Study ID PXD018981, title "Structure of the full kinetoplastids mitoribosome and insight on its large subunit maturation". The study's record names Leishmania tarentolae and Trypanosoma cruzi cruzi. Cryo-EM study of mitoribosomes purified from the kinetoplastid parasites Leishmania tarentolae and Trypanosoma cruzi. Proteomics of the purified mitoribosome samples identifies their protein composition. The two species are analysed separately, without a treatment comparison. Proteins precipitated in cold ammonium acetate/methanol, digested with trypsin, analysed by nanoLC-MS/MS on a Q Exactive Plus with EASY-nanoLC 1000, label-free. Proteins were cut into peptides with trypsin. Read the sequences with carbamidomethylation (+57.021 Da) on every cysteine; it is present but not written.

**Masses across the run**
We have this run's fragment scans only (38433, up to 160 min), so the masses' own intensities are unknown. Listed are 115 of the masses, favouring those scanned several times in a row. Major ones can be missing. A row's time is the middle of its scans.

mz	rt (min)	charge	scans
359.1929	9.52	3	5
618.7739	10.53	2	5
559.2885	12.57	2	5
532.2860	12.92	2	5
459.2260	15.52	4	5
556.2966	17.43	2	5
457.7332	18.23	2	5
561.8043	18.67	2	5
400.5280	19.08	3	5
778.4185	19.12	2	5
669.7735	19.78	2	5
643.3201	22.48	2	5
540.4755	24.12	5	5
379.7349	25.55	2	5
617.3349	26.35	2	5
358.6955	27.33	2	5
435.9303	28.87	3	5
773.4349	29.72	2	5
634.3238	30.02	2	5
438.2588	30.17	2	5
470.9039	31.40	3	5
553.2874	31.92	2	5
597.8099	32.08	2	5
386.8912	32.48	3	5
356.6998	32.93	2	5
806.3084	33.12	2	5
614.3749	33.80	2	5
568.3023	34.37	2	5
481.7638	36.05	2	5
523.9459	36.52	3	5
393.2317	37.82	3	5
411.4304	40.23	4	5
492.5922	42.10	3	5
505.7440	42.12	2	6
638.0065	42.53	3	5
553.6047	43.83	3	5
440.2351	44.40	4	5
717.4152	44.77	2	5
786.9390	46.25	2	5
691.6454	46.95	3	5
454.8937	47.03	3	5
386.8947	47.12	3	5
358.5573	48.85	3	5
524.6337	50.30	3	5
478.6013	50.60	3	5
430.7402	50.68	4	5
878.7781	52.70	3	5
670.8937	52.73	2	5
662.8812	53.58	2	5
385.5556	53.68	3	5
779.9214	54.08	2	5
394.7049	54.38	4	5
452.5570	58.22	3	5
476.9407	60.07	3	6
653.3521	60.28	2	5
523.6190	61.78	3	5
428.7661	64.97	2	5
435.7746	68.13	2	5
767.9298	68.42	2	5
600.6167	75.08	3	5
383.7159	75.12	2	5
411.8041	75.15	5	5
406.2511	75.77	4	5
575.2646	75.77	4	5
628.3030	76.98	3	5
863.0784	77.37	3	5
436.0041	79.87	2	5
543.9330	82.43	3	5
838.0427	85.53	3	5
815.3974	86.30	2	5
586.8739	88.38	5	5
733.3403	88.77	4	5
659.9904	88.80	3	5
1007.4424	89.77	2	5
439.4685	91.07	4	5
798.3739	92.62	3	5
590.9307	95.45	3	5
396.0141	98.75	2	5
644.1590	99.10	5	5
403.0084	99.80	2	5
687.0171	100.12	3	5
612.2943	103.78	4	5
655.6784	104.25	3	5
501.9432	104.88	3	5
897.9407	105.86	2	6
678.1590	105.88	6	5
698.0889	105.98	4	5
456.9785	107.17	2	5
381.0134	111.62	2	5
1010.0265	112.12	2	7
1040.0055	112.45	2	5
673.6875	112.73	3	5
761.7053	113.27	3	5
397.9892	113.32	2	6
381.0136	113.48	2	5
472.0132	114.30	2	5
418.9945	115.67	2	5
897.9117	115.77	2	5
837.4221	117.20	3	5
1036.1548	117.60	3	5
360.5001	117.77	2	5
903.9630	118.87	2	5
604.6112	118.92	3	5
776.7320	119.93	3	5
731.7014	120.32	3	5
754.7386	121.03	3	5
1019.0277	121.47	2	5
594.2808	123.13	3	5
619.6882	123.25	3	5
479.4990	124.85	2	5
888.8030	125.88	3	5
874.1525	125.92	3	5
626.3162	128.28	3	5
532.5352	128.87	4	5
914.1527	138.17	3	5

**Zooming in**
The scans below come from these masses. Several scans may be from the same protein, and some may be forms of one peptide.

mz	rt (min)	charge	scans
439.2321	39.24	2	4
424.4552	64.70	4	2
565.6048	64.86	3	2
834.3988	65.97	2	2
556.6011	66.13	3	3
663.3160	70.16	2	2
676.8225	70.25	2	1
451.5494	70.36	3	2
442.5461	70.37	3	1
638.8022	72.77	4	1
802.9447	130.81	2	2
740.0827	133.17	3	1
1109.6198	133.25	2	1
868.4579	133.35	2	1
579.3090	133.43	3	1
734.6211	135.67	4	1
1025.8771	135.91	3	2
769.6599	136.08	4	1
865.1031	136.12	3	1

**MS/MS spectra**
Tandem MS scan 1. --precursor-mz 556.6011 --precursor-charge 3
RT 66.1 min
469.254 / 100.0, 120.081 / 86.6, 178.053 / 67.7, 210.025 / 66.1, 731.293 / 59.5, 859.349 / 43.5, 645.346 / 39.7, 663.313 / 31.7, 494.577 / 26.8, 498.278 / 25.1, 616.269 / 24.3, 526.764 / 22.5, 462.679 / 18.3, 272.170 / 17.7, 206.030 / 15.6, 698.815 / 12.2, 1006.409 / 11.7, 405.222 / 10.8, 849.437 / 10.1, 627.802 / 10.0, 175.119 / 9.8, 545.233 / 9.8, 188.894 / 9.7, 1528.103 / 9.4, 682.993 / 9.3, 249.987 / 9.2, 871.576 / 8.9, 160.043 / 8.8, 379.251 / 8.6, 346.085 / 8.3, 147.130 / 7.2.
Peak identities: F immonium = 120.08, y(1) = 175.12, y(2) = 272.17, y(6)++ = 405.22, y(8)++ = 469.25, y(13)+++ = 494.58, y(4)-NH3 = 498.28, y(9)++ = 526.76, b(6) = 616.27, y(11)++ = 627.80, y(5)-NH3 = 645.35, y(12)++ = 663.31, b(13)++ = 698.82, b(7) = 731.29, y(7)-NH3 = 849.44, b(9) = 859.35, b(10) = 1006.41
Candidate: ADRASDDAGFFSRPR
Confidence in the match: 99%
From: a variant or close relative of Manganese/iron superoxide dismutase C-terminal domain-containing protein (ECC02_000047, A0A7J6YJI5, Trypanosoma cruzi)

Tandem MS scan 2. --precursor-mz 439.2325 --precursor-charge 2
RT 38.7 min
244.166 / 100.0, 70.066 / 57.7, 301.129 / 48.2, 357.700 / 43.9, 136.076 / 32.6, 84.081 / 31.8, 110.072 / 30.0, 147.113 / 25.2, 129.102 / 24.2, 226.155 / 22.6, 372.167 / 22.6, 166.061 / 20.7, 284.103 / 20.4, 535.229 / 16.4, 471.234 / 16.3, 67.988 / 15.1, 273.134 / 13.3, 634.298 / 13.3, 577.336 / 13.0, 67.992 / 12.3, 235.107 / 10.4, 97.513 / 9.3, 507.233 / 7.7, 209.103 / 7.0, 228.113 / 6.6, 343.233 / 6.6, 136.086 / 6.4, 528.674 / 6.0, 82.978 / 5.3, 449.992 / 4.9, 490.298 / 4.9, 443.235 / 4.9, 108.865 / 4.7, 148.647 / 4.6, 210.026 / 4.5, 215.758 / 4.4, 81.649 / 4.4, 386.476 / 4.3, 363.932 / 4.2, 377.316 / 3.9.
Peak identities: P immonium = 70.07, K-NH3 immonium = 84.08, H immonium = 110.07, y(1)-H2O = 129.10, Y immonium = 136.08, y(1) = 147.11, HA internal = 209.10, y(2)-H2O = 226.16, AY internal = 235.11, y(2) = 244.17, a(2) = 273.13, b(2) = 301.13, y(3) = 343.23, y(6)++ = 357.70, b(3) = 372.17, HAYV internal = 471.23, a(4) = 507.23, b(4) = 535.23, y(5) = 577.34, b(5) = 634.30
Candidate: YHAYVPK
Confidence in the match: 99%
From: Manganese/iron superoxide dismutase C-terminal domain-containing protein (ECC02_000047, A0A7J6YJI5, Trypanosoma cruzi)

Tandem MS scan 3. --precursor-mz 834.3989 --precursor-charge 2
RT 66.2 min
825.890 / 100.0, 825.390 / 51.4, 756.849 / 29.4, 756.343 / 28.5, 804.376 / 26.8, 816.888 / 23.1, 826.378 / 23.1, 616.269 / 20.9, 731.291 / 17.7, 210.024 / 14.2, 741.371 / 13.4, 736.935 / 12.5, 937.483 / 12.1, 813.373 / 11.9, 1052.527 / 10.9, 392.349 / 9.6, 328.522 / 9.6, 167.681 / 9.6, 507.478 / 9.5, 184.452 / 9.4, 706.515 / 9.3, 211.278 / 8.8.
Peak identities: b(6) = 616.27, b(7) = 731.29, y(13)++ = 741.37, precursor-H2O++ = 825.39, precursor-NH3++ = 825.89, y(8) = 937.48, y(9) = 1052.53
Candidate: ADRASDDAGFFSRPR
Confidence in the match: 60%
From: a variant or close relative of Manganese/iron superoxide dismutase C-terminal domain-containing protein (ECC02_000047, A0A7J6YJI5, Trypanosoma cruzi), if the peptide is right

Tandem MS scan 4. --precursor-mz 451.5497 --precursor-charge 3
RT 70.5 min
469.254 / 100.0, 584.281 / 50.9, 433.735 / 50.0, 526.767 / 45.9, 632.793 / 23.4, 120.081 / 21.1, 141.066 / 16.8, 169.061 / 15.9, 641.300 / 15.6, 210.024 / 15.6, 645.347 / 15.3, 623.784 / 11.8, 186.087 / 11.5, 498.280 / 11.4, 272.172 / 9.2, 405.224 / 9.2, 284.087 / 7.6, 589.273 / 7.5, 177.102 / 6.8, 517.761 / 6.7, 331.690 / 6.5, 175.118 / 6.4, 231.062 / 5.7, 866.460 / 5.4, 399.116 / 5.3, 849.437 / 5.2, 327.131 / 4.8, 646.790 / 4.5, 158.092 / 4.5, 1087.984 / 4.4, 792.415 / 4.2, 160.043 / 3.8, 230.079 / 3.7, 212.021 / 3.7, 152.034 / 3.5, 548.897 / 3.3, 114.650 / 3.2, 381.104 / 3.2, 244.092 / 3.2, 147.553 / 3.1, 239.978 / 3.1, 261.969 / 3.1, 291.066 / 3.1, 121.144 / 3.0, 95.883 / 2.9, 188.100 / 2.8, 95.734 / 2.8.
Peak identities: F immonium = 120.08, a(2) = 158.09, b(2)-NH3 = 169.06, y(1) = 175.12, b(2) = 186.09, ND internal = 230.08, DD internal = 231.06, DAG internal = 244.09, y(2) = 272.17, b(3)-NH3 = 284.09, y(5)++ = 331.69, b(4)-NH3 = 399.12, y(6)++ = 405.22, y(7)++ = 433.74, y(8)++ = 469.25, y(4)-NH3 = 498.28, y(9)-H2O++ = 517.76, y(9)++ = 526.77, y(10)++ = 584.28, y(11)-NH3++ = 632.79, y(11)++ = 641.30, y(5)-NH3 = 645.35, y(6)-NH3 = 792.42, y(7)-NH3 = 849.44, y(7) = 866.46
Candidate: ANDDAGFFSRPR
Confidence in the match: 99%
From: Manganese/iron superoxide dismutase C-terminal domain-containing protein (ECC02_000047, A0A7J6YJI5, Trypanosoma cruzi)

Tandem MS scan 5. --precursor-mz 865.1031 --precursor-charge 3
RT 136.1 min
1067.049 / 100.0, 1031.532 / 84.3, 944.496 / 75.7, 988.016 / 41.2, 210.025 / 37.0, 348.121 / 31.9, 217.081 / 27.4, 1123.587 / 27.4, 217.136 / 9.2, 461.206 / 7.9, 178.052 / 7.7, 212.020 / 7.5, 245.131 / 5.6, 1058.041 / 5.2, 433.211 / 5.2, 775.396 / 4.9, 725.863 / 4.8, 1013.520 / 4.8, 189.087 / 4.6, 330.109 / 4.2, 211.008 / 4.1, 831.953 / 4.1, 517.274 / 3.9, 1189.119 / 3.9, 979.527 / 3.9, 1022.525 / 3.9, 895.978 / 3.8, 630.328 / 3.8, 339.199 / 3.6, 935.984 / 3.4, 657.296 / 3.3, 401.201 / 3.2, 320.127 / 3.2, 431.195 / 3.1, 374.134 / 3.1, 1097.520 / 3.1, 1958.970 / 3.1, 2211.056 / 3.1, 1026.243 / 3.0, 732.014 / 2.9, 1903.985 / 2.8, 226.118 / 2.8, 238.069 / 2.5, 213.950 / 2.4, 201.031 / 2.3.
Peak identities: a(2) = 189.09, b(2) = 217.08, ML-CO internal = 217.14, PQ internal = 226.12, ML internal = 245.13, a(3) = 320.13, b(3)-H2O = 330.11, PQL internal = 339.20, b(3) = 348.12, DMLA internal = 431.20, a(4) = 433.21, b(4) = 461.21, y(5) = 517.27, y(13)++ = 725.86, y(14)++ = 775.40, y(15)++ = 831.95, y(16)++ = 895.98, y(17)-NH3++ = 935.98, y(17)++ = 944.50, y(18)++ = 988.02, y(19)-H2O++ = 1022.53, y(19)++ = 1031.53, y(20)-H2O++ = 1058.04, y(20)++ = 1067.05, y(21)++ = 1123.59, y(22)++ = 1189.12
Candidate: TDMLASSPQLVTAVFRETEAAAER
Confidence in the match: 90%
From: Manganese/iron superoxide dismutase C-terminal domain-containing protein (ECC02_000047, A0A7J6YJI5, Trypanosoma cruzi)

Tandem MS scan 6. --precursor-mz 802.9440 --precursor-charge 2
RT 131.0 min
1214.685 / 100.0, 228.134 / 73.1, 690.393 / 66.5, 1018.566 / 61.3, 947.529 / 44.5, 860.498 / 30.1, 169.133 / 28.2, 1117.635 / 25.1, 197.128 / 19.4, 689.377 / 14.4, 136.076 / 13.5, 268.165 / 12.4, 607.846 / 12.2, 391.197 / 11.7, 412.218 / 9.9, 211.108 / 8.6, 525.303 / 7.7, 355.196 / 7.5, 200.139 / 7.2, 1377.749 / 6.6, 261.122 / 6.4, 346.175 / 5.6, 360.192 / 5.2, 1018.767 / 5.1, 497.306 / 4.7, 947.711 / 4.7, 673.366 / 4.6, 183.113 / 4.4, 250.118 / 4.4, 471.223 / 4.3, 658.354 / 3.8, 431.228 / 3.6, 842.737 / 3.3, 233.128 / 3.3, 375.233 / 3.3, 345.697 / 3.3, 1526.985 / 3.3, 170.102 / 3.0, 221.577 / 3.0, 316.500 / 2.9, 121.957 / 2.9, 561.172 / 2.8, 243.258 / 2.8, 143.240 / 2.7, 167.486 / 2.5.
Peak identities: Y immonium = 136.08, PV-CO internal = 169.13, PV internal = 197.13, a(2) = 200.14, b(2)-NH3 = 211.11, b(2) = 228.13, YP-CO internal = 233.13, YP internal = 261.12, PVA internal = 268.17, PVAS internal = 355.20, YPV internal = 360.19, y(3) = 375.23, b(3) = 391.20, PVASG internal = 412.22, YPVA internal = 431.23, b(4)-NH3 = 471.22, PVASGI internal = 525.30, y(12)++ = 607.85, b(6) = 658.35, y(6)-NH3 = 673.37, y(13)++ = 689.38, y(6) = 690.39, y(8) = 860.50, y(9) = 947.53, y(10) = 1018.57, y(11) = 1117.64, y(12) = 1214.69, y(13) = 1377.75
Candidate: LNYPVASGIPAFISR
Confidence in the match: 99%
From: Manganese/iron superoxide dismutase C-terminal domain-containing protein (ECC02_000047, A0A7J6YJI5, Trypanosoma cruzi)

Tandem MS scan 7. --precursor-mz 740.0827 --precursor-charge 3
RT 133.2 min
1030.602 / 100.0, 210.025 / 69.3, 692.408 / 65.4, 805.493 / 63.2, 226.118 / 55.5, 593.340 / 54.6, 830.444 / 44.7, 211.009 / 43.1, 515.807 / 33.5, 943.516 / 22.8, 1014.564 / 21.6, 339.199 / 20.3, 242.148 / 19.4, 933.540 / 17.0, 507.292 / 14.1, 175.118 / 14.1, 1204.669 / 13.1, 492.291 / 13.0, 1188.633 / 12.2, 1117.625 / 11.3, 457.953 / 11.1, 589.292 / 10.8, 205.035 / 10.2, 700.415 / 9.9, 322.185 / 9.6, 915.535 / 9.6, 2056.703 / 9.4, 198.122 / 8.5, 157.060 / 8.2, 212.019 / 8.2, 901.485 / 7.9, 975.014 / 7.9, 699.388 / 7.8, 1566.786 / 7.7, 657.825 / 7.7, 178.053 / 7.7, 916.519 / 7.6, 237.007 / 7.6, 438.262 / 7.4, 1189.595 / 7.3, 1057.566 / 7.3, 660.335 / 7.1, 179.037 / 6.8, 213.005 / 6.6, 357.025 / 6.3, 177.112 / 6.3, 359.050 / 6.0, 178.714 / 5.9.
Peak identities: y(1) = 175.12, PQ-CO internal = 198.12, PQ internal = 226.12, b(3) = 242.15, y(2) = 322.19, y(4) = 492.29, y(9)-NH3++ = 507.29, y(9)++ = 515.81, y(5) = 593.34, y(6) = 692.41, y(7) = 805.49, b(8) = 830.44, y(8)-H2O = 915.54, y(8)-NH3 = 916.52, y(8) = 933.54, b(9) = 943.52, b(10) = 1014.56, y(9) = 1030.60, y(10) = 1117.63, b(12) = 1188.63, y(11) = 1204.67
Candidate: GALLKTDMLASSPQLVTAVFR
Confidence in the match: 99%
From: Manganese/iron superoxide dismutase C-terminal domain-containing protein (ECC02_000047, A0A7J6YJI5, Trypanosoma cruzi)

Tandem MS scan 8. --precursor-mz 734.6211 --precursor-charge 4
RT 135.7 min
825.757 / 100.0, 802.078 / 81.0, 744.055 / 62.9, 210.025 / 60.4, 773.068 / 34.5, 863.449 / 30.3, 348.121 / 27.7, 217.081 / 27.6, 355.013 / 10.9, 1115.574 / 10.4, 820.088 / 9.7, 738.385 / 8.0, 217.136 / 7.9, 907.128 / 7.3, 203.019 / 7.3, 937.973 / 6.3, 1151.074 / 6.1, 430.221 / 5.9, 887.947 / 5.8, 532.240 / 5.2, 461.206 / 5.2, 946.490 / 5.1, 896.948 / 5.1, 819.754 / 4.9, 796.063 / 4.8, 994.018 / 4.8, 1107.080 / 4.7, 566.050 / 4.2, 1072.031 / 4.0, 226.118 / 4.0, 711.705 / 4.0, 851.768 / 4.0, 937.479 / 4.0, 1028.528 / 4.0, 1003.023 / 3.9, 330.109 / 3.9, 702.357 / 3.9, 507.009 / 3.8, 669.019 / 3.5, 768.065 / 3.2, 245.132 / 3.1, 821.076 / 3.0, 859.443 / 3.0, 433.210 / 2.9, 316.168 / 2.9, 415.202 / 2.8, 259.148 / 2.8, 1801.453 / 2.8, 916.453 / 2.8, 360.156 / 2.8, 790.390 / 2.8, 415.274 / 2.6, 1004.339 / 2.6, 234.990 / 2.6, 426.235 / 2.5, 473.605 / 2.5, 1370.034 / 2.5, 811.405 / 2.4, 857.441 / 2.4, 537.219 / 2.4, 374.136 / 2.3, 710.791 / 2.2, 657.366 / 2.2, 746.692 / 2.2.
Relative to scan 5, the neutral mass is about 342.17 Da heavier. Recurring here: that scan's b(2), b(3) and b(4). Shifted by that mass, divided by the ion's charge: scan 5's y(5) to 859.44 (y(8) here), y(13)++ to 896.95 (y(16)++ here), y(14)++ to 946.49 (y(17)++ here), y(15)++ to 1003.02 (y(18)++ here), y(17)++ to 1115.57 (y(20)++ here).
Peak identities: b(2) = 217.08, ML-CO internal = 217.14, PQ internal = 226.12, ML internal = 245.13, y(4)++ = 259.15, MLA internal = 316.17, b(3)-H2O = 330.11, b(3) = 348.12, DML internal = 360.16, SPQL internal = 426.24, y(8)++ = 430.22, a(4) = 433.21, b(4) = 461.21, b(5) = 532.24, y(18)+++ = 669.02, y(19)+++ = 711.71, y(20)+++ = 744.06, y(21)+++ = 773.07, y(22)+++ = 802.08, y(23)+++ = 825.76, y(8) = 859.44, y(24)+++ = 863.45, y(16)-H2O++ = 887.95, y(16)++ = 896.95, y(25)+++ = 907.13, y(17)-H2O++ = 937.48, y(17)-NH3++ = 937.97, y(17)++ = 946.49, y(18)-H2O++ = 994.02, y(18)++ = 1003.02, y(20)++ = 1115.57
Candidate: TDMLASSPQLVTAVFRETEAAAERADR
Confidence in the match: 90%
From: Manganese/iron superoxide dismutase C-terminal domain-containing protein (ECC02_000047, A0A7J6YJI5, Trypanosoma cruzi)

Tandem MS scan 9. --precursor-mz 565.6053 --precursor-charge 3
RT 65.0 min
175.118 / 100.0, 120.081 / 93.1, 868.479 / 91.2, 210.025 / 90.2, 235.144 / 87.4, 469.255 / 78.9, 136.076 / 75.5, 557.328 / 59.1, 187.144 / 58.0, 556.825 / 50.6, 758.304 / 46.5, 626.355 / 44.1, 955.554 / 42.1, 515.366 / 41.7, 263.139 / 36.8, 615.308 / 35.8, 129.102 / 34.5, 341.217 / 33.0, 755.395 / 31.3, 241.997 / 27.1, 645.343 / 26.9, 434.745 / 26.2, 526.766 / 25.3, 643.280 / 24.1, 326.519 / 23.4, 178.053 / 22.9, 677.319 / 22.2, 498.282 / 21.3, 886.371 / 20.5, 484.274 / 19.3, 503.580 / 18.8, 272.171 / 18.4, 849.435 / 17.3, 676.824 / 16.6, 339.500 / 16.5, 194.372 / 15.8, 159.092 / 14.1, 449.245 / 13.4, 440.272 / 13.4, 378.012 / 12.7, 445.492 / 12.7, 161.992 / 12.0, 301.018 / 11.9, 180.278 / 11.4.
Relative to scan 4, the neutral mass is about 342.17 Da heavier. Shared peaks include that scan's y(1), y(2), y(8)++ and y(9)++.
Peak identities: F immonium = 120.08, y(1) = 175.12, y(2) = 272.17, y(8)++ = 469.26, y(4)-NH3 = 498.28, y(13)+++ = 503.58, y(9)++ = 526.77, b(6) = 643.28, y(5)-NH3 = 645.34, y(12)++ = 676.82, y(12)++ 13C = 677.32, b(7) = 758.30, y(7)-NH3 = 849.44, b(9) = 886.37
Candidate: ADRANDDAGFFSRPR
Confidence in the match: 90%
From: Manganese/iron superoxide dismutase C-terminal domain-containing protein (ECC02_000047, A0A7J6YJI5, Trypanosoma cruzi)

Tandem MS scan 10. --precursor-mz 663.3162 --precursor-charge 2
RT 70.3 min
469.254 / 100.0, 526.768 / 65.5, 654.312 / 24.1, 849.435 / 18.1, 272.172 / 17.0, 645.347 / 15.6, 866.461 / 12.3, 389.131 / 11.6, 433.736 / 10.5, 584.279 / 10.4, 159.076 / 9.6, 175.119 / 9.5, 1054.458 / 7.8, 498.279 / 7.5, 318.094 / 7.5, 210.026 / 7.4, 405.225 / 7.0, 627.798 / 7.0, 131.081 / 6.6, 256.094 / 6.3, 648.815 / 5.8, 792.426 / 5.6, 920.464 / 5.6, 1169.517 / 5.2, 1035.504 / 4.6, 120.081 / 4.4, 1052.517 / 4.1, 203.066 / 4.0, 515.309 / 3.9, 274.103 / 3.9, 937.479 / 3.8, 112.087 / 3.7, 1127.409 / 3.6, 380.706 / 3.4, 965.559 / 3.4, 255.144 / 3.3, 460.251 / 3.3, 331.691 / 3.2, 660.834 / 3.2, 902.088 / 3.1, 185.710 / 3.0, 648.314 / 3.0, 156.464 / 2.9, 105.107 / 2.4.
Against scan 1, the neutral mass is about 342.16 Da lighter. The peaks in common include that scan's y(1), y(2), y(6)++, y(8)++, y(9)++ and y(11)++. Moved by the same mass: scan 1's b(6) to 274.10 (b(3) here), b(7) to 389.13 (b(4) here).
Peak identities: R-NH3 immonium = 112.09, F immonium = 120.08, a(2) = 131.08, b(2) = 159.08, y(1) = 175.12, SD internal = 203.07, y(2)-NH3 = 255.14, b(3)-H2O = 256.09, y(2) = 272.17, b(3) = 274.10, SDD internal = 318.09, b(4) = 389.13, y(6)++ = 405.23, y(7)++ = 433.74, y(8)-H2O++ = 460.25, y(8)++ = 469.25, y(4)-NH3 = 498.28, y(4) = 515.31, y(9)++ = 526.77, y(10)++ = 584.28, y(11)++ = 627.80, y(5)-NH3 = 645.35, precursor-H2O++ = 654.31, y(7)-NH3 = 849.44, y(7) = 866.46, y(8)-NH3 = 920.46, y(9)-NH3 = 1035.50, y(9) = 1052.52, b(10) = 1054.46
Candidate: ASDDAGFFSRPR
Confidence in the match: 99%
From: a variant or close relative of Manganese/iron superoxide dismutase C-terminal domain-containing protein (ECC02_000047, A0A7J6YJI5, Trypanosoma cruzi)

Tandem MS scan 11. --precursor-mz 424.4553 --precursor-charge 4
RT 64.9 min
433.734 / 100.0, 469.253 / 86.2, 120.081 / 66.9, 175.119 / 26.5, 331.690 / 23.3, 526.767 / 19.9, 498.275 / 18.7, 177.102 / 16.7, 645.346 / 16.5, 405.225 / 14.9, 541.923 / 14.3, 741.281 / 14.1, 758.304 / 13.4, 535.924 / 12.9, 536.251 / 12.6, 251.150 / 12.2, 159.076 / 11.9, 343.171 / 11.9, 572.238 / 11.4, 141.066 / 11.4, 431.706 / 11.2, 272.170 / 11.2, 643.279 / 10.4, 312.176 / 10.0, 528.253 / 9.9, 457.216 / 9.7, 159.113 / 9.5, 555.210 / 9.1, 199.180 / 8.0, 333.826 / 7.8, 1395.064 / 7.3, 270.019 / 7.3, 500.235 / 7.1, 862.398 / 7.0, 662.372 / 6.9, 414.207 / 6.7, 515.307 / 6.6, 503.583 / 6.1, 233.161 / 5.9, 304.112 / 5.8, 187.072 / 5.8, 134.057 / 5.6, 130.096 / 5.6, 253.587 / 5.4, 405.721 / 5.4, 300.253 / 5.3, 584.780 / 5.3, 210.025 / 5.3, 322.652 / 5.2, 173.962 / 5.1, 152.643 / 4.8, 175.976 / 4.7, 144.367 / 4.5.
Same neutral mass as scan 9, in a different charge state and at about the same time. Recurring here: scan 9's b(6), b(7), y(1), y(2), y(8)++, y(9)++ and y(13)+++.
Peak identities: F immonium = 120.08, a(2) = 159.08, y(1) = 175.12, b(2) = 187.07, y(2) = 272.17, y(5)++ = 331.69, b(3) = 343.17, y(6)++ = 405.23, b(4) = 414.21, y(7)++ = 433.73, DRAN internal = 457.22, y(8)++ = 469.25, y(4)-NH3 = 498.28, y(13)+++ = 503.58, y(4) = 515.31, y(9)++ = 526.77, b(5) = 528.25, y(14)+++ = 541.92, b(6) = 643.28, y(5)-NH3 = 645.35, y(5) = 662.37, b(7)-NH3 = 741.28, b(7) = 758.30
Candidate: ADRANDDAGFFSRPR
Confidence in the match: 99%
From: Manganese/iron superoxide dismutase C-terminal domain-containing protein (ECC02_000047, A0A7J6YJI5, Trypanosoma cruzi)

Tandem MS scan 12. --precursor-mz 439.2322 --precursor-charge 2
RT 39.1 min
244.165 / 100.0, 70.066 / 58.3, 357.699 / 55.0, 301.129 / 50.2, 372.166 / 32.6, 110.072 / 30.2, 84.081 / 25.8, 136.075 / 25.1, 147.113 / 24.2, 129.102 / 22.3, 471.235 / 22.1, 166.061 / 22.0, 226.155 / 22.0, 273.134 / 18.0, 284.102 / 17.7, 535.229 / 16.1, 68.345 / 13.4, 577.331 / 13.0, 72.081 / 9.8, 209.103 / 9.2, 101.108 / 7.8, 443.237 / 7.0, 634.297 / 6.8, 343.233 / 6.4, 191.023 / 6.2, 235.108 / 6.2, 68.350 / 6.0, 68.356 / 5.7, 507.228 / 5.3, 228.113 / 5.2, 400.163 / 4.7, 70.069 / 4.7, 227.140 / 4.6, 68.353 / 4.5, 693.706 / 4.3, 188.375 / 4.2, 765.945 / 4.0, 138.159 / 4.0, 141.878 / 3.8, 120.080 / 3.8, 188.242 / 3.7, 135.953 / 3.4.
The same precursor as scan 2 and at about the same time. The peaks in common include that scan's b(3), b(4), b(5), y(1), y(2), y(3), y(5) and y(6)++.
Peak identities: P immonium = 70.07, V immonium = 72.08, K-NH3 immonium = 84.08, K immonium = 101.11, H immonium = 110.07, y(1)-H2O = 129.10, Y immonium = 136.08, y(1) = 147.11, HA internal = 209.10, y(2)-H2O = 226.16, y(2)-NH3 = 227.14, AY internal = 235.11, y(2) = 244.17, a(2) = 273.13, b(2) = 301.13, y(3) = 343.23, y(6)++ = 357.70, b(3) = 372.17, HAYV internal = 471.24, b(4) = 535.23, y(5) = 577.33, b(5) = 634.30
Candidate: YHAYVPK
Confidence in the match: 99%
From: Manganese/iron superoxide dismutase C-terminal domain-containing protein (ECC02_000047, A0A7J6YJI5, Trypanosoma cruzi)

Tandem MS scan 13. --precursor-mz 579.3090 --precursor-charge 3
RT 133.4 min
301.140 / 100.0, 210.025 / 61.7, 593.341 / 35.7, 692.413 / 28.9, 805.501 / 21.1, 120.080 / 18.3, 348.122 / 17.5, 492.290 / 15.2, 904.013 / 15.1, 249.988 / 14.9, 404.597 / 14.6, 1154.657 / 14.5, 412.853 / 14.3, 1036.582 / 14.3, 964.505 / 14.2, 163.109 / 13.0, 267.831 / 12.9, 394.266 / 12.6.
Against scan 7, the neutral mass is about 482.32 Da lighter. Shared peaks include scan 7's y(4), y(5), y(6) and y(7). Moved by the same mass: scan 7's b(8) to 348.12 (b(3) here).
Peak identities: F immonium = 120.08, b(3) = 348.12, y(4) = 492.29, y(5) = 593.34, y(6) = 692.41, y(7) = 805.50
Candidate: TDMLASSPQLVTAVFR
Confidence in the match: 90%
From: Manganese/iron superoxide dismutase C-terminal domain-containing protein (ECC02_000047, A0A7J6YJI5, Trypanosoma cruzi)

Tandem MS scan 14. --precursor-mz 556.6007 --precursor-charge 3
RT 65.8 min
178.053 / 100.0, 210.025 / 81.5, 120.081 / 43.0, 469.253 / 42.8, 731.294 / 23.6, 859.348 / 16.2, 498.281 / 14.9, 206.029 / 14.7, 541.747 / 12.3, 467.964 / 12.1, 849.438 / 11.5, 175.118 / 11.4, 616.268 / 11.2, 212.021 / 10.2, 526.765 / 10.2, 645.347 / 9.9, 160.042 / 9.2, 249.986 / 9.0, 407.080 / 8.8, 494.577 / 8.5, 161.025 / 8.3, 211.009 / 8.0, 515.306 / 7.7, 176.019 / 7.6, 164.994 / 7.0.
Same precursor as scan 1 and at about the same time. Shared peaks include that scan's b(6), b(7), b(9), y(1), y(8)++, y(9)++ and y(13)+++.
Peak identities: F immonium = 120.08, y(1) = 175.12, y(8)++ = 469.25, y(13)+++ = 494.58, y(4)-NH3 = 498.28, y(4) = 515.31, y(9)++ = 526.77, b(6) = 616.27, y(5)-NH3 = 645.35, b(7) = 731.29, y(7)-NH3 = 849.44, b(9) = 859.35
Candidate: ADRASDDAGFFSRPR
Confidence in the match: 90%
From: a variant or close relative of Manganese/iron superoxide dismutase C-terminal domain-containing protein (ECC02_000047, A0A7J6YJI5, Trypanosoma cruzi)

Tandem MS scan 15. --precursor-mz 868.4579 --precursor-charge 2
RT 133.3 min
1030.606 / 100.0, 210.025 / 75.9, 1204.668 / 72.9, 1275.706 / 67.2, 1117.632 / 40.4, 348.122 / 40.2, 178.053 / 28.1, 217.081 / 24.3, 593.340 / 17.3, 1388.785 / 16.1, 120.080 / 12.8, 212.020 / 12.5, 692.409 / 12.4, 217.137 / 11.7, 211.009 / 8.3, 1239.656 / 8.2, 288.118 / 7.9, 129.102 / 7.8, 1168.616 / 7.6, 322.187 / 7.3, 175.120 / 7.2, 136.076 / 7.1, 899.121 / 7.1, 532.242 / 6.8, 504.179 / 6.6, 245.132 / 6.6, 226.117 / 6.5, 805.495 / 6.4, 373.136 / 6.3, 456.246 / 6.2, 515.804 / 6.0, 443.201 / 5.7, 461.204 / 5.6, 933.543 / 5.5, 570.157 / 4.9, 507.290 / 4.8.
Same neutral mass as scan 13, at another charge and at about the same time. The peaks in common include scan 13's b(3), y(5), y(6) and y(7).
Peak identities: F immonium = 120.08, y(1) = 175.12, b(2) = 217.08, ML-CO internal = 217.14, PQ internal = 226.12, ML internal = 245.13, y(2) = 322.19, b(3) = 348.12, b(4)-H2O = 443.20, b(4) = 461.20, y(9)-NH3++ = 507.29, y(9)++ = 515.80, b(5) = 532.24, y(5) = 593.34, y(6) = 692.41, y(7) = 805.50, y(8) = 933.54, y(9) = 1030.61, y(10) = 1117.63, y(11) = 1204.67, y(12) = 1275.71, y(13) = 1388.79
Candidate: TDMLASSPQLVTAVFR
Confidence in the match: 99%
From: Manganese/iron superoxide dismutase C-terminal domain-containing protein (ECC02_000047, A0A7J6YJI5, Trypanosoma cruzi)

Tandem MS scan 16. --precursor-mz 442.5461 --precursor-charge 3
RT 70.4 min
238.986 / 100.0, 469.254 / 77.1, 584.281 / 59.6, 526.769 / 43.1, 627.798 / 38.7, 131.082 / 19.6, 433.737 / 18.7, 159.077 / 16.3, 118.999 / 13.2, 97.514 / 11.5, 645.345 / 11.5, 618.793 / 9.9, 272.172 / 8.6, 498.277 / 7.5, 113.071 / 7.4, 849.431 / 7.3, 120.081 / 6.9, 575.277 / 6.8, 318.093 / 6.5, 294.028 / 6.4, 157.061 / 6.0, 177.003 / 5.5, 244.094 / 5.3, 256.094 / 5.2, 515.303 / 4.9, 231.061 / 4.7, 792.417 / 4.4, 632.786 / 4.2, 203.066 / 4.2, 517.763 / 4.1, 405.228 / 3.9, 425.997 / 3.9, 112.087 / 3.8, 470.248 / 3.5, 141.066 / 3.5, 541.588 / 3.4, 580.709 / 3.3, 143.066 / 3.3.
The same neutral mass as scan 10, in a different charge state and at about the same time. Shared peaks include scan 10's y(2), y(4), y(6)++, y(7)++, y(8)++, y(9)++, y(10)++ and y(11)++.
Peak identities: R-NH3 immonium = 112.09, F immonium = 120.08, a(2) = 131.08, b(2)-H2O = 141.07, b(2) = 159.08, SD internal = 203.07, DD internal = 231.06, DAG internal = 244.09, b(3)-H2O = 256.09, y(2) = 272.17, SDD internal = 318.09, y(6)++ = 405.23, y(7)++ = 433.74, y(8)++ = 469.25, y(4)-NH3 = 498.28, y(4) = 515.30, y(9)-H2O++ = 517.76, y(9)++ = 526.77, y(10)-H2O++ = 575.28, y(10)++ = 584.28, y(11)-H2O++ = 618.79, y(11)++ = 627.80, y(5)-NH3 = 645.35, y(6)-NH3 = 792.42, y(7)-NH3 = 849.43
Candidate: ASDDAGFFSRPR
Confidence in the match: 99%
From: a variant or close relative of Manganese/iron superoxide dismutase C-terminal domain-containing protein (ECC02_000047, A0A7J6YJI5, Trypanosoma cruzi)

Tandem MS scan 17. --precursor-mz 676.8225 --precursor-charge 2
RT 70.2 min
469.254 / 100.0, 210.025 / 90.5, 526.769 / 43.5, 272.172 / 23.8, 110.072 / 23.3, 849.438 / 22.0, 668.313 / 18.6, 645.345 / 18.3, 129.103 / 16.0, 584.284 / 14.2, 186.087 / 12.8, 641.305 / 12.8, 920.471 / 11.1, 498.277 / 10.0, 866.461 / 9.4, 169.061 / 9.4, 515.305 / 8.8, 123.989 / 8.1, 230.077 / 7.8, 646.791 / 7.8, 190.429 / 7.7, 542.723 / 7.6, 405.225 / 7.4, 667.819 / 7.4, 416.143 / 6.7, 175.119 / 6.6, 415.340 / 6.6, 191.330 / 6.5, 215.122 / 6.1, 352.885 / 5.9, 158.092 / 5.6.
Same neutral mass as scan 4, in a different charge state and at about the same time. The peaks in common include that scan's y(1), y(2), y(6)++, y(7), y(8)++, y(9)++, y(10)++ and y(11)++.
Peak identities: a(2) = 158.09, b(2)-NH3 = 169.06, y(1) = 175.12, b(2) = 186.09, ND internal = 230.08, y(2) = 272.17, y(6)++ = 405.23, b(4) = 416.14, y(8)++ = 469.25, y(4)-NH3 = 498.28, y(4) = 515.31, y(9)++ = 526.77, y(10)++ = 584.28, y(11)++ = 641.31, y(5)-NH3 = 645.35, precursor-H2O++ = 667.82, precursor-NH3++ = 668.31, y(7)-NH3 = 849.44, y(7) = 866.46, y(8)-NH3 = 920.47
Candidate: ANDDAGFFSRPR
Confidence in the match: 99%
From: Manganese/iron superoxide dismutase C-terminal domain-containing protein (ECC02_000047, A0A7J6YJI5, Trypanosoma cruzi)

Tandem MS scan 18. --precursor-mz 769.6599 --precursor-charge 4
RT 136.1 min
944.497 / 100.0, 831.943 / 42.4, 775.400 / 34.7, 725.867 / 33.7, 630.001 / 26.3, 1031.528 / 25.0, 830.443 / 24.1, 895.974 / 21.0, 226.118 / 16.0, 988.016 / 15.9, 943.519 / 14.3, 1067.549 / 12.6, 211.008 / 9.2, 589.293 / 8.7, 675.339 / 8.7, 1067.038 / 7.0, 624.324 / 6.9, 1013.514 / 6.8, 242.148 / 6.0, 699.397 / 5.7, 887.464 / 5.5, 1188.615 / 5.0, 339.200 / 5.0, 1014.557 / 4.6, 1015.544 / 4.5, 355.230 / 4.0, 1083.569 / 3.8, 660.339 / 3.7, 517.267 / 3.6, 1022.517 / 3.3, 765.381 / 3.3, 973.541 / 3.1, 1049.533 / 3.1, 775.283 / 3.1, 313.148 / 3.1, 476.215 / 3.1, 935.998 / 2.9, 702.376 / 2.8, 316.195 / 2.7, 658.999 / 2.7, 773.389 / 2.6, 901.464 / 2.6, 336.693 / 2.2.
Relative to scan 5, the neutral mass is about 482.32 Da heavier. Shared peaks include that scan's y(13)++, y(14)++, y(15)++, y(16)++, y(17)++, y(18)++, y(19)++ and y(20)++. Moved by the same mass: scan 5's b(2) to 699.40 (b(7) here), b(3) to 830.44 (b(8) here), b(4) to 943.52 (b(9) here).
Peak identities: PQ internal = 226.12, b(3) = 242.15, SPQ internal = 313.15, PQL internal = 339.20, b(4) = 355.23, KTDM internal = 476.22, y(5) = 517.27, y(17)+++ = 630.00, y(18)+++ = 659.00, y(12)++ = 675.34, b(7) = 699.40, y(13)++ = 725.87, y(14)++ = 775.40, b(8) = 830.44, y(15)++ = 831.94, y(16)-NH3++ = 887.46, y(16)++ = 895.97, y(17)-NH3++ = 936.00, b(9) = 943.52, y(17)++ = 944.50, y(18)++ = 988.02, b(10) = 1014.56, y(19)-H2O++ = 1022.52, y(19)++ = 1031.53, y(20)++ = 1067.04, y(20)++ 13C = 1067.55, b(11)-H2O = 1083.57, b(12) = 1188.62
Candidate: GALLKTDMLASSPQLVTAVFRETEAAAER
Confidence in the match: 99%
From: Manganese/iron superoxide dismutase C-terminal domain-containing protein (ECC02_000047, A0A7J6YJI5, Trypanosoma cruzi)

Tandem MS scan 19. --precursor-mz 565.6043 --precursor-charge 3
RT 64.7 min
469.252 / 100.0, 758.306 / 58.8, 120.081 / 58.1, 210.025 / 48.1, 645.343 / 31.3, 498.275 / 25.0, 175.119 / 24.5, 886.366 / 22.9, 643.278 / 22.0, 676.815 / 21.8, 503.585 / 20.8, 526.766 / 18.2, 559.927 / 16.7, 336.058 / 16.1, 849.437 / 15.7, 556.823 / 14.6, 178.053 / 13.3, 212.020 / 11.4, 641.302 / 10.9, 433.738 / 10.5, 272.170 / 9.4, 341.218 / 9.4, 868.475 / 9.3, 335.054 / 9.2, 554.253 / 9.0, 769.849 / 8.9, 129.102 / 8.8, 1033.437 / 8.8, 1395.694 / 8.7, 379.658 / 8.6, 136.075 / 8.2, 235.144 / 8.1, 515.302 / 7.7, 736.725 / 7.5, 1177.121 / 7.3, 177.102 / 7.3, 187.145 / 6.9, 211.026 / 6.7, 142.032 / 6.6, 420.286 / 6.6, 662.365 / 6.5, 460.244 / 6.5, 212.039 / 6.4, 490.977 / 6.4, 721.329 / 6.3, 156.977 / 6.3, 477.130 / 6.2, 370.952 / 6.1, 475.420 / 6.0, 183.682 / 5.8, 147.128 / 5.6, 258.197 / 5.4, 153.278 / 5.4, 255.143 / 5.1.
The same neutral mass as scan 11, at another charge and at about the same time. The peaks in common include that scan's y(1), y(2), y(4), y(5), y(7)++, y(8)++, y(9)++ and y(13)+++.
Peak identities: F immonium = 120.08, y(1) = 175.12, y(2)-NH3 = 255.14, y(2) = 272.17, b(7)++ = 379.66, y(7)++ = 433.74, y(8)-H2O++ = 460.24, y(8)++ = 469.25, y(4)-NH3 = 498.28, y(13)+++ = 503.59, y(4) = 515.30, y(9)++ = 526.77, precursor-NH3+++ = 559.93, y(11)++ = 641.30, b(6) = 643.28, y(5)-NH3 = 645.34, y(5) = 662.37, y(12)++ = 676.82, b(7) = 758.31, y(7)-NH3 = 849.44, b(9) = 886.37, b(10) = 1033.44
Candidate: ADRANDDAGFFSRPR
Confidence in the match: 99%
From: Manganese/iron superoxide dismutase C-terminal domain-containing protein (ECC02_000047, A0A7J6YJI5, Trypanosoma cruzi)

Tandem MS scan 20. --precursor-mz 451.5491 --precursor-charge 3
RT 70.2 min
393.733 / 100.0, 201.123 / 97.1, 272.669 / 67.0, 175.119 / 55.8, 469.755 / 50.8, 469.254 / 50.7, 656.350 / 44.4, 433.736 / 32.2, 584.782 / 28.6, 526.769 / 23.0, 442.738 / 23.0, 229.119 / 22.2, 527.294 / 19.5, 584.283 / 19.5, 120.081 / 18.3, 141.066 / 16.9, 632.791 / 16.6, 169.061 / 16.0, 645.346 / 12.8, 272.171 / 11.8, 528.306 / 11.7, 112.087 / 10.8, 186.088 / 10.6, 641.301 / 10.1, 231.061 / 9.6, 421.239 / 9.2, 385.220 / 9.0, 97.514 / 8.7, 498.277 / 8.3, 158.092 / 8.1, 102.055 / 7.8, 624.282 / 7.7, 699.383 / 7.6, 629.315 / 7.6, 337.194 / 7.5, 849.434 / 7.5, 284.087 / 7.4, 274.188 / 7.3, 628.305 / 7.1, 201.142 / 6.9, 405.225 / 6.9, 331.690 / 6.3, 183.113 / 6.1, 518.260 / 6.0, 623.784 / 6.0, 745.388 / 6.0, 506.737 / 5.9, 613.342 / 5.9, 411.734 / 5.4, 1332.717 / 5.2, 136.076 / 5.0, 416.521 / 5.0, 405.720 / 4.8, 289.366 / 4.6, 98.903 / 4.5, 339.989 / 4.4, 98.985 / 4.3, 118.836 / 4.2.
The same precursor as scan 4 and at about the same time. The peaks in common include that scan's y(2), y(5)++, y(6)++, y(7)++, y(8)++, y(9)++, y(10)++ and y(11)++.
Peak identities: R-NH3 immonium = 112.09, F immonium = 120.08, a(2) = 158.09, b(2)-NH3 = 169.06, y(1) = 175.12, b(2) = 186.09, y(2) = 272.17, b(3)-NH3 = 284.09, y(5)++ = 331.69, y(6)++ = 405.23, y(7)++ = 433.74, y(8)++ = 469.25, y(8)++ 13C = 469.76, y(4)-NH3 = 498.28, y(9)-NH3++ = 518.26, y(9)++ = 526.77, y(10)++ = 584.28, y(11)-NH3++ = 632.79, y(11)++ = 641.30, y(5)-NH3 = 645.35, y(7)-NH3 = 849.43
Candidate: ANDDAGFFSRPR
Confidence in the match: 99%
From: Manganese/iron superoxide dismutase C-terminal domain-containing protein (ECC02_000047, A0A7J6YJI5, Trypanosoma cruzi)

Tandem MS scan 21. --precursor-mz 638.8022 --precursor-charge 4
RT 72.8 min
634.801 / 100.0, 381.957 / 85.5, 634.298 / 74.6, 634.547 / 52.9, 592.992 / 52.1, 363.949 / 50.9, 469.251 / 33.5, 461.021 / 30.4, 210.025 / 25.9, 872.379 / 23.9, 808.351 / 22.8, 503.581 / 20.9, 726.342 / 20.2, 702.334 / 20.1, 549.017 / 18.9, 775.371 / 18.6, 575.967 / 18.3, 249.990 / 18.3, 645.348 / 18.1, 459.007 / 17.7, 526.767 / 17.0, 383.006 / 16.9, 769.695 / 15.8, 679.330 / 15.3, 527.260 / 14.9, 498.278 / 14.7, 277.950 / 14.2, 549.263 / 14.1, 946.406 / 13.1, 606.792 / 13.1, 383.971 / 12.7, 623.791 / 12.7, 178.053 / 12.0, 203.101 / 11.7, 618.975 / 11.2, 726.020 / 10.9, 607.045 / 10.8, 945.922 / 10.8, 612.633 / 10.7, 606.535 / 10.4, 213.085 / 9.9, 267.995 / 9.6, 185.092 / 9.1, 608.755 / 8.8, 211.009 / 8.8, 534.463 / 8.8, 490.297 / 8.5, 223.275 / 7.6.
Compared with scan 9, this peptide measures about 857.39 Da heavier. The peaks in common include that scan's y(8)++, y(9)++ and y(13)+++.
Peak identities: a(2) = 203.10, b(2)-H2O = 213.09, y(8)++ = 469.25, y(4)-NH3 = 498.28, y(13)+++ = 503.58, y(9)++ = 526.77, y(20)++++ = 549.02, precursor-H2O++++ = 634.30, precursor-NH3++++ = 634.55, precursor-NH3++++ 13C = 634.80, y(5)-NH3 = 645.35, b(15)++ = 808.35, b(17)++ = 872.38, b(18)++ = 945.92
Candidate: ETEAAAERADRANDDAGFFSRPR
Confidence in the match: 60%
From: Manganese/iron superoxide dismutase C-terminal domain-containing protein (ECC02_000047, A0A7J6YJI5, Trypanosoma cruzi), if the peptide is right

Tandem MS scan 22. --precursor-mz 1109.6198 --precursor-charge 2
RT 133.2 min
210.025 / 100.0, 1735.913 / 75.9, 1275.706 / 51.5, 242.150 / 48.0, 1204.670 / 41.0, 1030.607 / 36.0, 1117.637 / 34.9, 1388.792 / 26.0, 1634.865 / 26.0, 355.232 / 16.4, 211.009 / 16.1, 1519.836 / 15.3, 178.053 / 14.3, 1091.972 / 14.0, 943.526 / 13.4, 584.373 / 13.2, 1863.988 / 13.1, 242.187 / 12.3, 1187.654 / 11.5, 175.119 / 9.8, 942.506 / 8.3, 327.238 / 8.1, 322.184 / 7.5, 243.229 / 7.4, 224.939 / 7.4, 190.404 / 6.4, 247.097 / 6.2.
Same neutral mass as scan 7, in a different charge state and at about the same time. Recurring here: that scan's b(3), b(9), y(1), y(2), y(9), y(10) and y(11).
Peak identities: y(1) = 175.12, b(3) = 242.15, LK internal = 242.19, y(2) = 322.18, a(4) = 327.24, b(4) = 355.23, b(6) = 584.37, b(9) = 943.53, y(9) = 1030.61, y(10) = 1117.64, y(11)-NH3 = 1187.65, y(11) = 1204.67, y(12) = 1275.71, y(13) = 1388.79, y(14) = 1519.84, y(15) = 1634.87, y(16) = 1735.91, y(17) = 1863.99
Candidate: GALLKTDMLASSPQLVTAVFR
Confidence in the match: 99%
From: Manganese/iron superoxide dismutase C-terminal domain-containing protein (ECC02_000047, A0A7J6YJI5, Trypanosoma cruzi)

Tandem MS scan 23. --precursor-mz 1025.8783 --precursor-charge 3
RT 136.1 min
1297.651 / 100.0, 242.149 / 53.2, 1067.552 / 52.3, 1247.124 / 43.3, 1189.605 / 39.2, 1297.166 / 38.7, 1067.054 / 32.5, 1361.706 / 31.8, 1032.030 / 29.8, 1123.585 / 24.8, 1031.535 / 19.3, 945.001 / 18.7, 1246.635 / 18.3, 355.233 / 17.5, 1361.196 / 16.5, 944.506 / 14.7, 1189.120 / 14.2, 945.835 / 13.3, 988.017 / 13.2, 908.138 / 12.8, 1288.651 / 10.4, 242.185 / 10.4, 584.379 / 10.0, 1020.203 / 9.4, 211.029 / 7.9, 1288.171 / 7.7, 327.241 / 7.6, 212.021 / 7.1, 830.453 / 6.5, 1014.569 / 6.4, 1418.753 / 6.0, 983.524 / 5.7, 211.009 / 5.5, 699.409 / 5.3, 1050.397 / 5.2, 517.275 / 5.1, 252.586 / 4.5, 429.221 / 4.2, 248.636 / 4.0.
The same neutral mass as scan 18, at another charge and at about the same time. Shared peaks include scan 18's b(7), b(8), b(10), y(5), y(17)++, y(18)++, y(19)++ and y(20)++.
Peak identities: b(3) = 242.15, LK internal = 242.19, a(4) = 327.24, b(4) = 355.23, y(5) = 517.28, b(6) = 584.38, b(7) = 699.41, b(8) = 830.45, y(17)++ = 944.51, y(17)++ 13C = 945.00, y(18)++ = 988.02, b(10) = 1014.57, precursor-NH3+++ = 1020.20, y(19)++ = 1031.54, y(19)++ 13C = 1032.03, y(20)++ = 1067.05, y(20)++ 13C = 1067.55, y(21)++ = 1123.59, y(22)++ = 1189.12, y(23)++ = 1246.64, y(24)-NH3++ = 1288.65, y(24)++ = 1297.17, y(25)++ = 1361.20, y(25)++ 13C = 1361.71
Candidate: GALLKTDMLASSPQLVTAVFRETEAAAER
Confidence in the match: 90%
From: Manganese/iron superoxide dismutase C-terminal domain-containing protein (ECC02_000047, A0A7J6YJI5, Trypanosoma cruzi)

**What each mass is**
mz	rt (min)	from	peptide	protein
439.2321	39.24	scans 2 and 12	YHAYVPK	Manganese/iron superoxide dismutase C-terminal domain-containing protein (A0A7J6YJI5)
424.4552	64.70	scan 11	ADRANDDAGFFSRPR	Manganese/iron superoxide dismutase C-terminal domain-containing protein (A0A7J6YJI5)
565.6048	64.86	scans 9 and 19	ADRANDDAGFFSRPR	Manganese/iron superoxide dismutase C-terminal domain-containing protein (A0A7J6YJI5)
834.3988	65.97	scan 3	ADRASDDAGFFSRPR (uncertain)	a variant or close relative of Manganese/iron superoxide dismutase C-terminal domain-containing protein (A0A7J6YJI5), if the peptide is right
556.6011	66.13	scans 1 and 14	ADRASDDAGFFSRPR	a variant or close relative of Manganese/iron superoxide dismutase C-terminal domain-containing protein (A0A7J6YJI5)
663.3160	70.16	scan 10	ASDDAGFFSRPR	a variant or close relative of Manganese/iron superoxide dismutase C-terminal domain-containing protein (A0A7J6YJI5)
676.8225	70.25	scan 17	ANDDAGFFSRPR	Manganese/iron superoxide dismutase C-terminal domain-containing protein (A0A7J6YJI5)
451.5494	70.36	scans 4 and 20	ANDDAGFFSRPR	Manganese/iron superoxide dismutase C-terminal domain-containing protein (A0A7J6YJI5)
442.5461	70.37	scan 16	ASDDAGFFSRPR	a variant or close relative of Manganese/iron superoxide dismutase C-terminal domain-containing protein (A0A7J6YJI5)
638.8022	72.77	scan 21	ETEAAAERADRANDDAGFFSRPR (uncertain)	Manganese/iron superoxide dismutase C-terminal domain-containing protein (A0A7J6YJI5), if the peptide is right
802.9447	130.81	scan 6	LNYPVASGIPAFISR	Manganese/iron superoxide dismutase C-terminal domain-containing protein (A0A7J6YJI5)
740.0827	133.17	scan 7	GALLKTDMLASSPQLVTAVFR	Manganese/iron superoxide dismutase C-terminal domain-containing protein (A0A7J6YJI5)
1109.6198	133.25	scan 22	GALLKTDMLASSPQLVTAVFR	Manganese/iron superoxide dismutase C-terminal domain-containing protein (A0A7J6YJI5)
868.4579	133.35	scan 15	TDMLASSPQLVTAVFR	Manganese/iron superoxide dismutase C-terminal domain-containing protein (A0A7J6YJI5)
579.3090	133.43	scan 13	TDMLASSPQLVTAVFR	Manganese/iron superoxide dismutase C-terminal domain-containing protein (A0A7J6YJI5)
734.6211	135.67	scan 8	TDMLASSPQLVTAVFRETEAAAERADR	Manganese/iron superoxide dismutase C-terminal domain-containing protein (A0A7J6YJI5)
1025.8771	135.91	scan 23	GALLKTDMLASSPQLVTAVFRETEAAAER	Manganese/iron superoxide dismutase C-terminal domain-containing protein (A0A7J6YJI5)
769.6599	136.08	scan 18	GALLKTDMLASSPQLVTAVFRETEAAAER	Manganese/iron superoxide dismutase C-terminal domain-containing protein (A0A7J6YJI5)
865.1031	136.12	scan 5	TDMLASSPQLVTAVFRETEAAAER	Manganese/iron superoxide dismutase C-terminal domain-containing protein (A0A7J6YJI5)

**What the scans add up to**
- Scans 1, 2, 4, 5, 6, 7, 8, 9, 10, 11, 12, 13, 14, 15, 16, 17, 18, 19, 20, 22 and 23: 11 peptides of Manganese/iron superoxide dismutase C-terminal domain-containing protein (ECC02_000047, A0A7J6YJI5, Trypanosoma cruzi) or of its close relatives. Scans 3 and 21 may belong here too.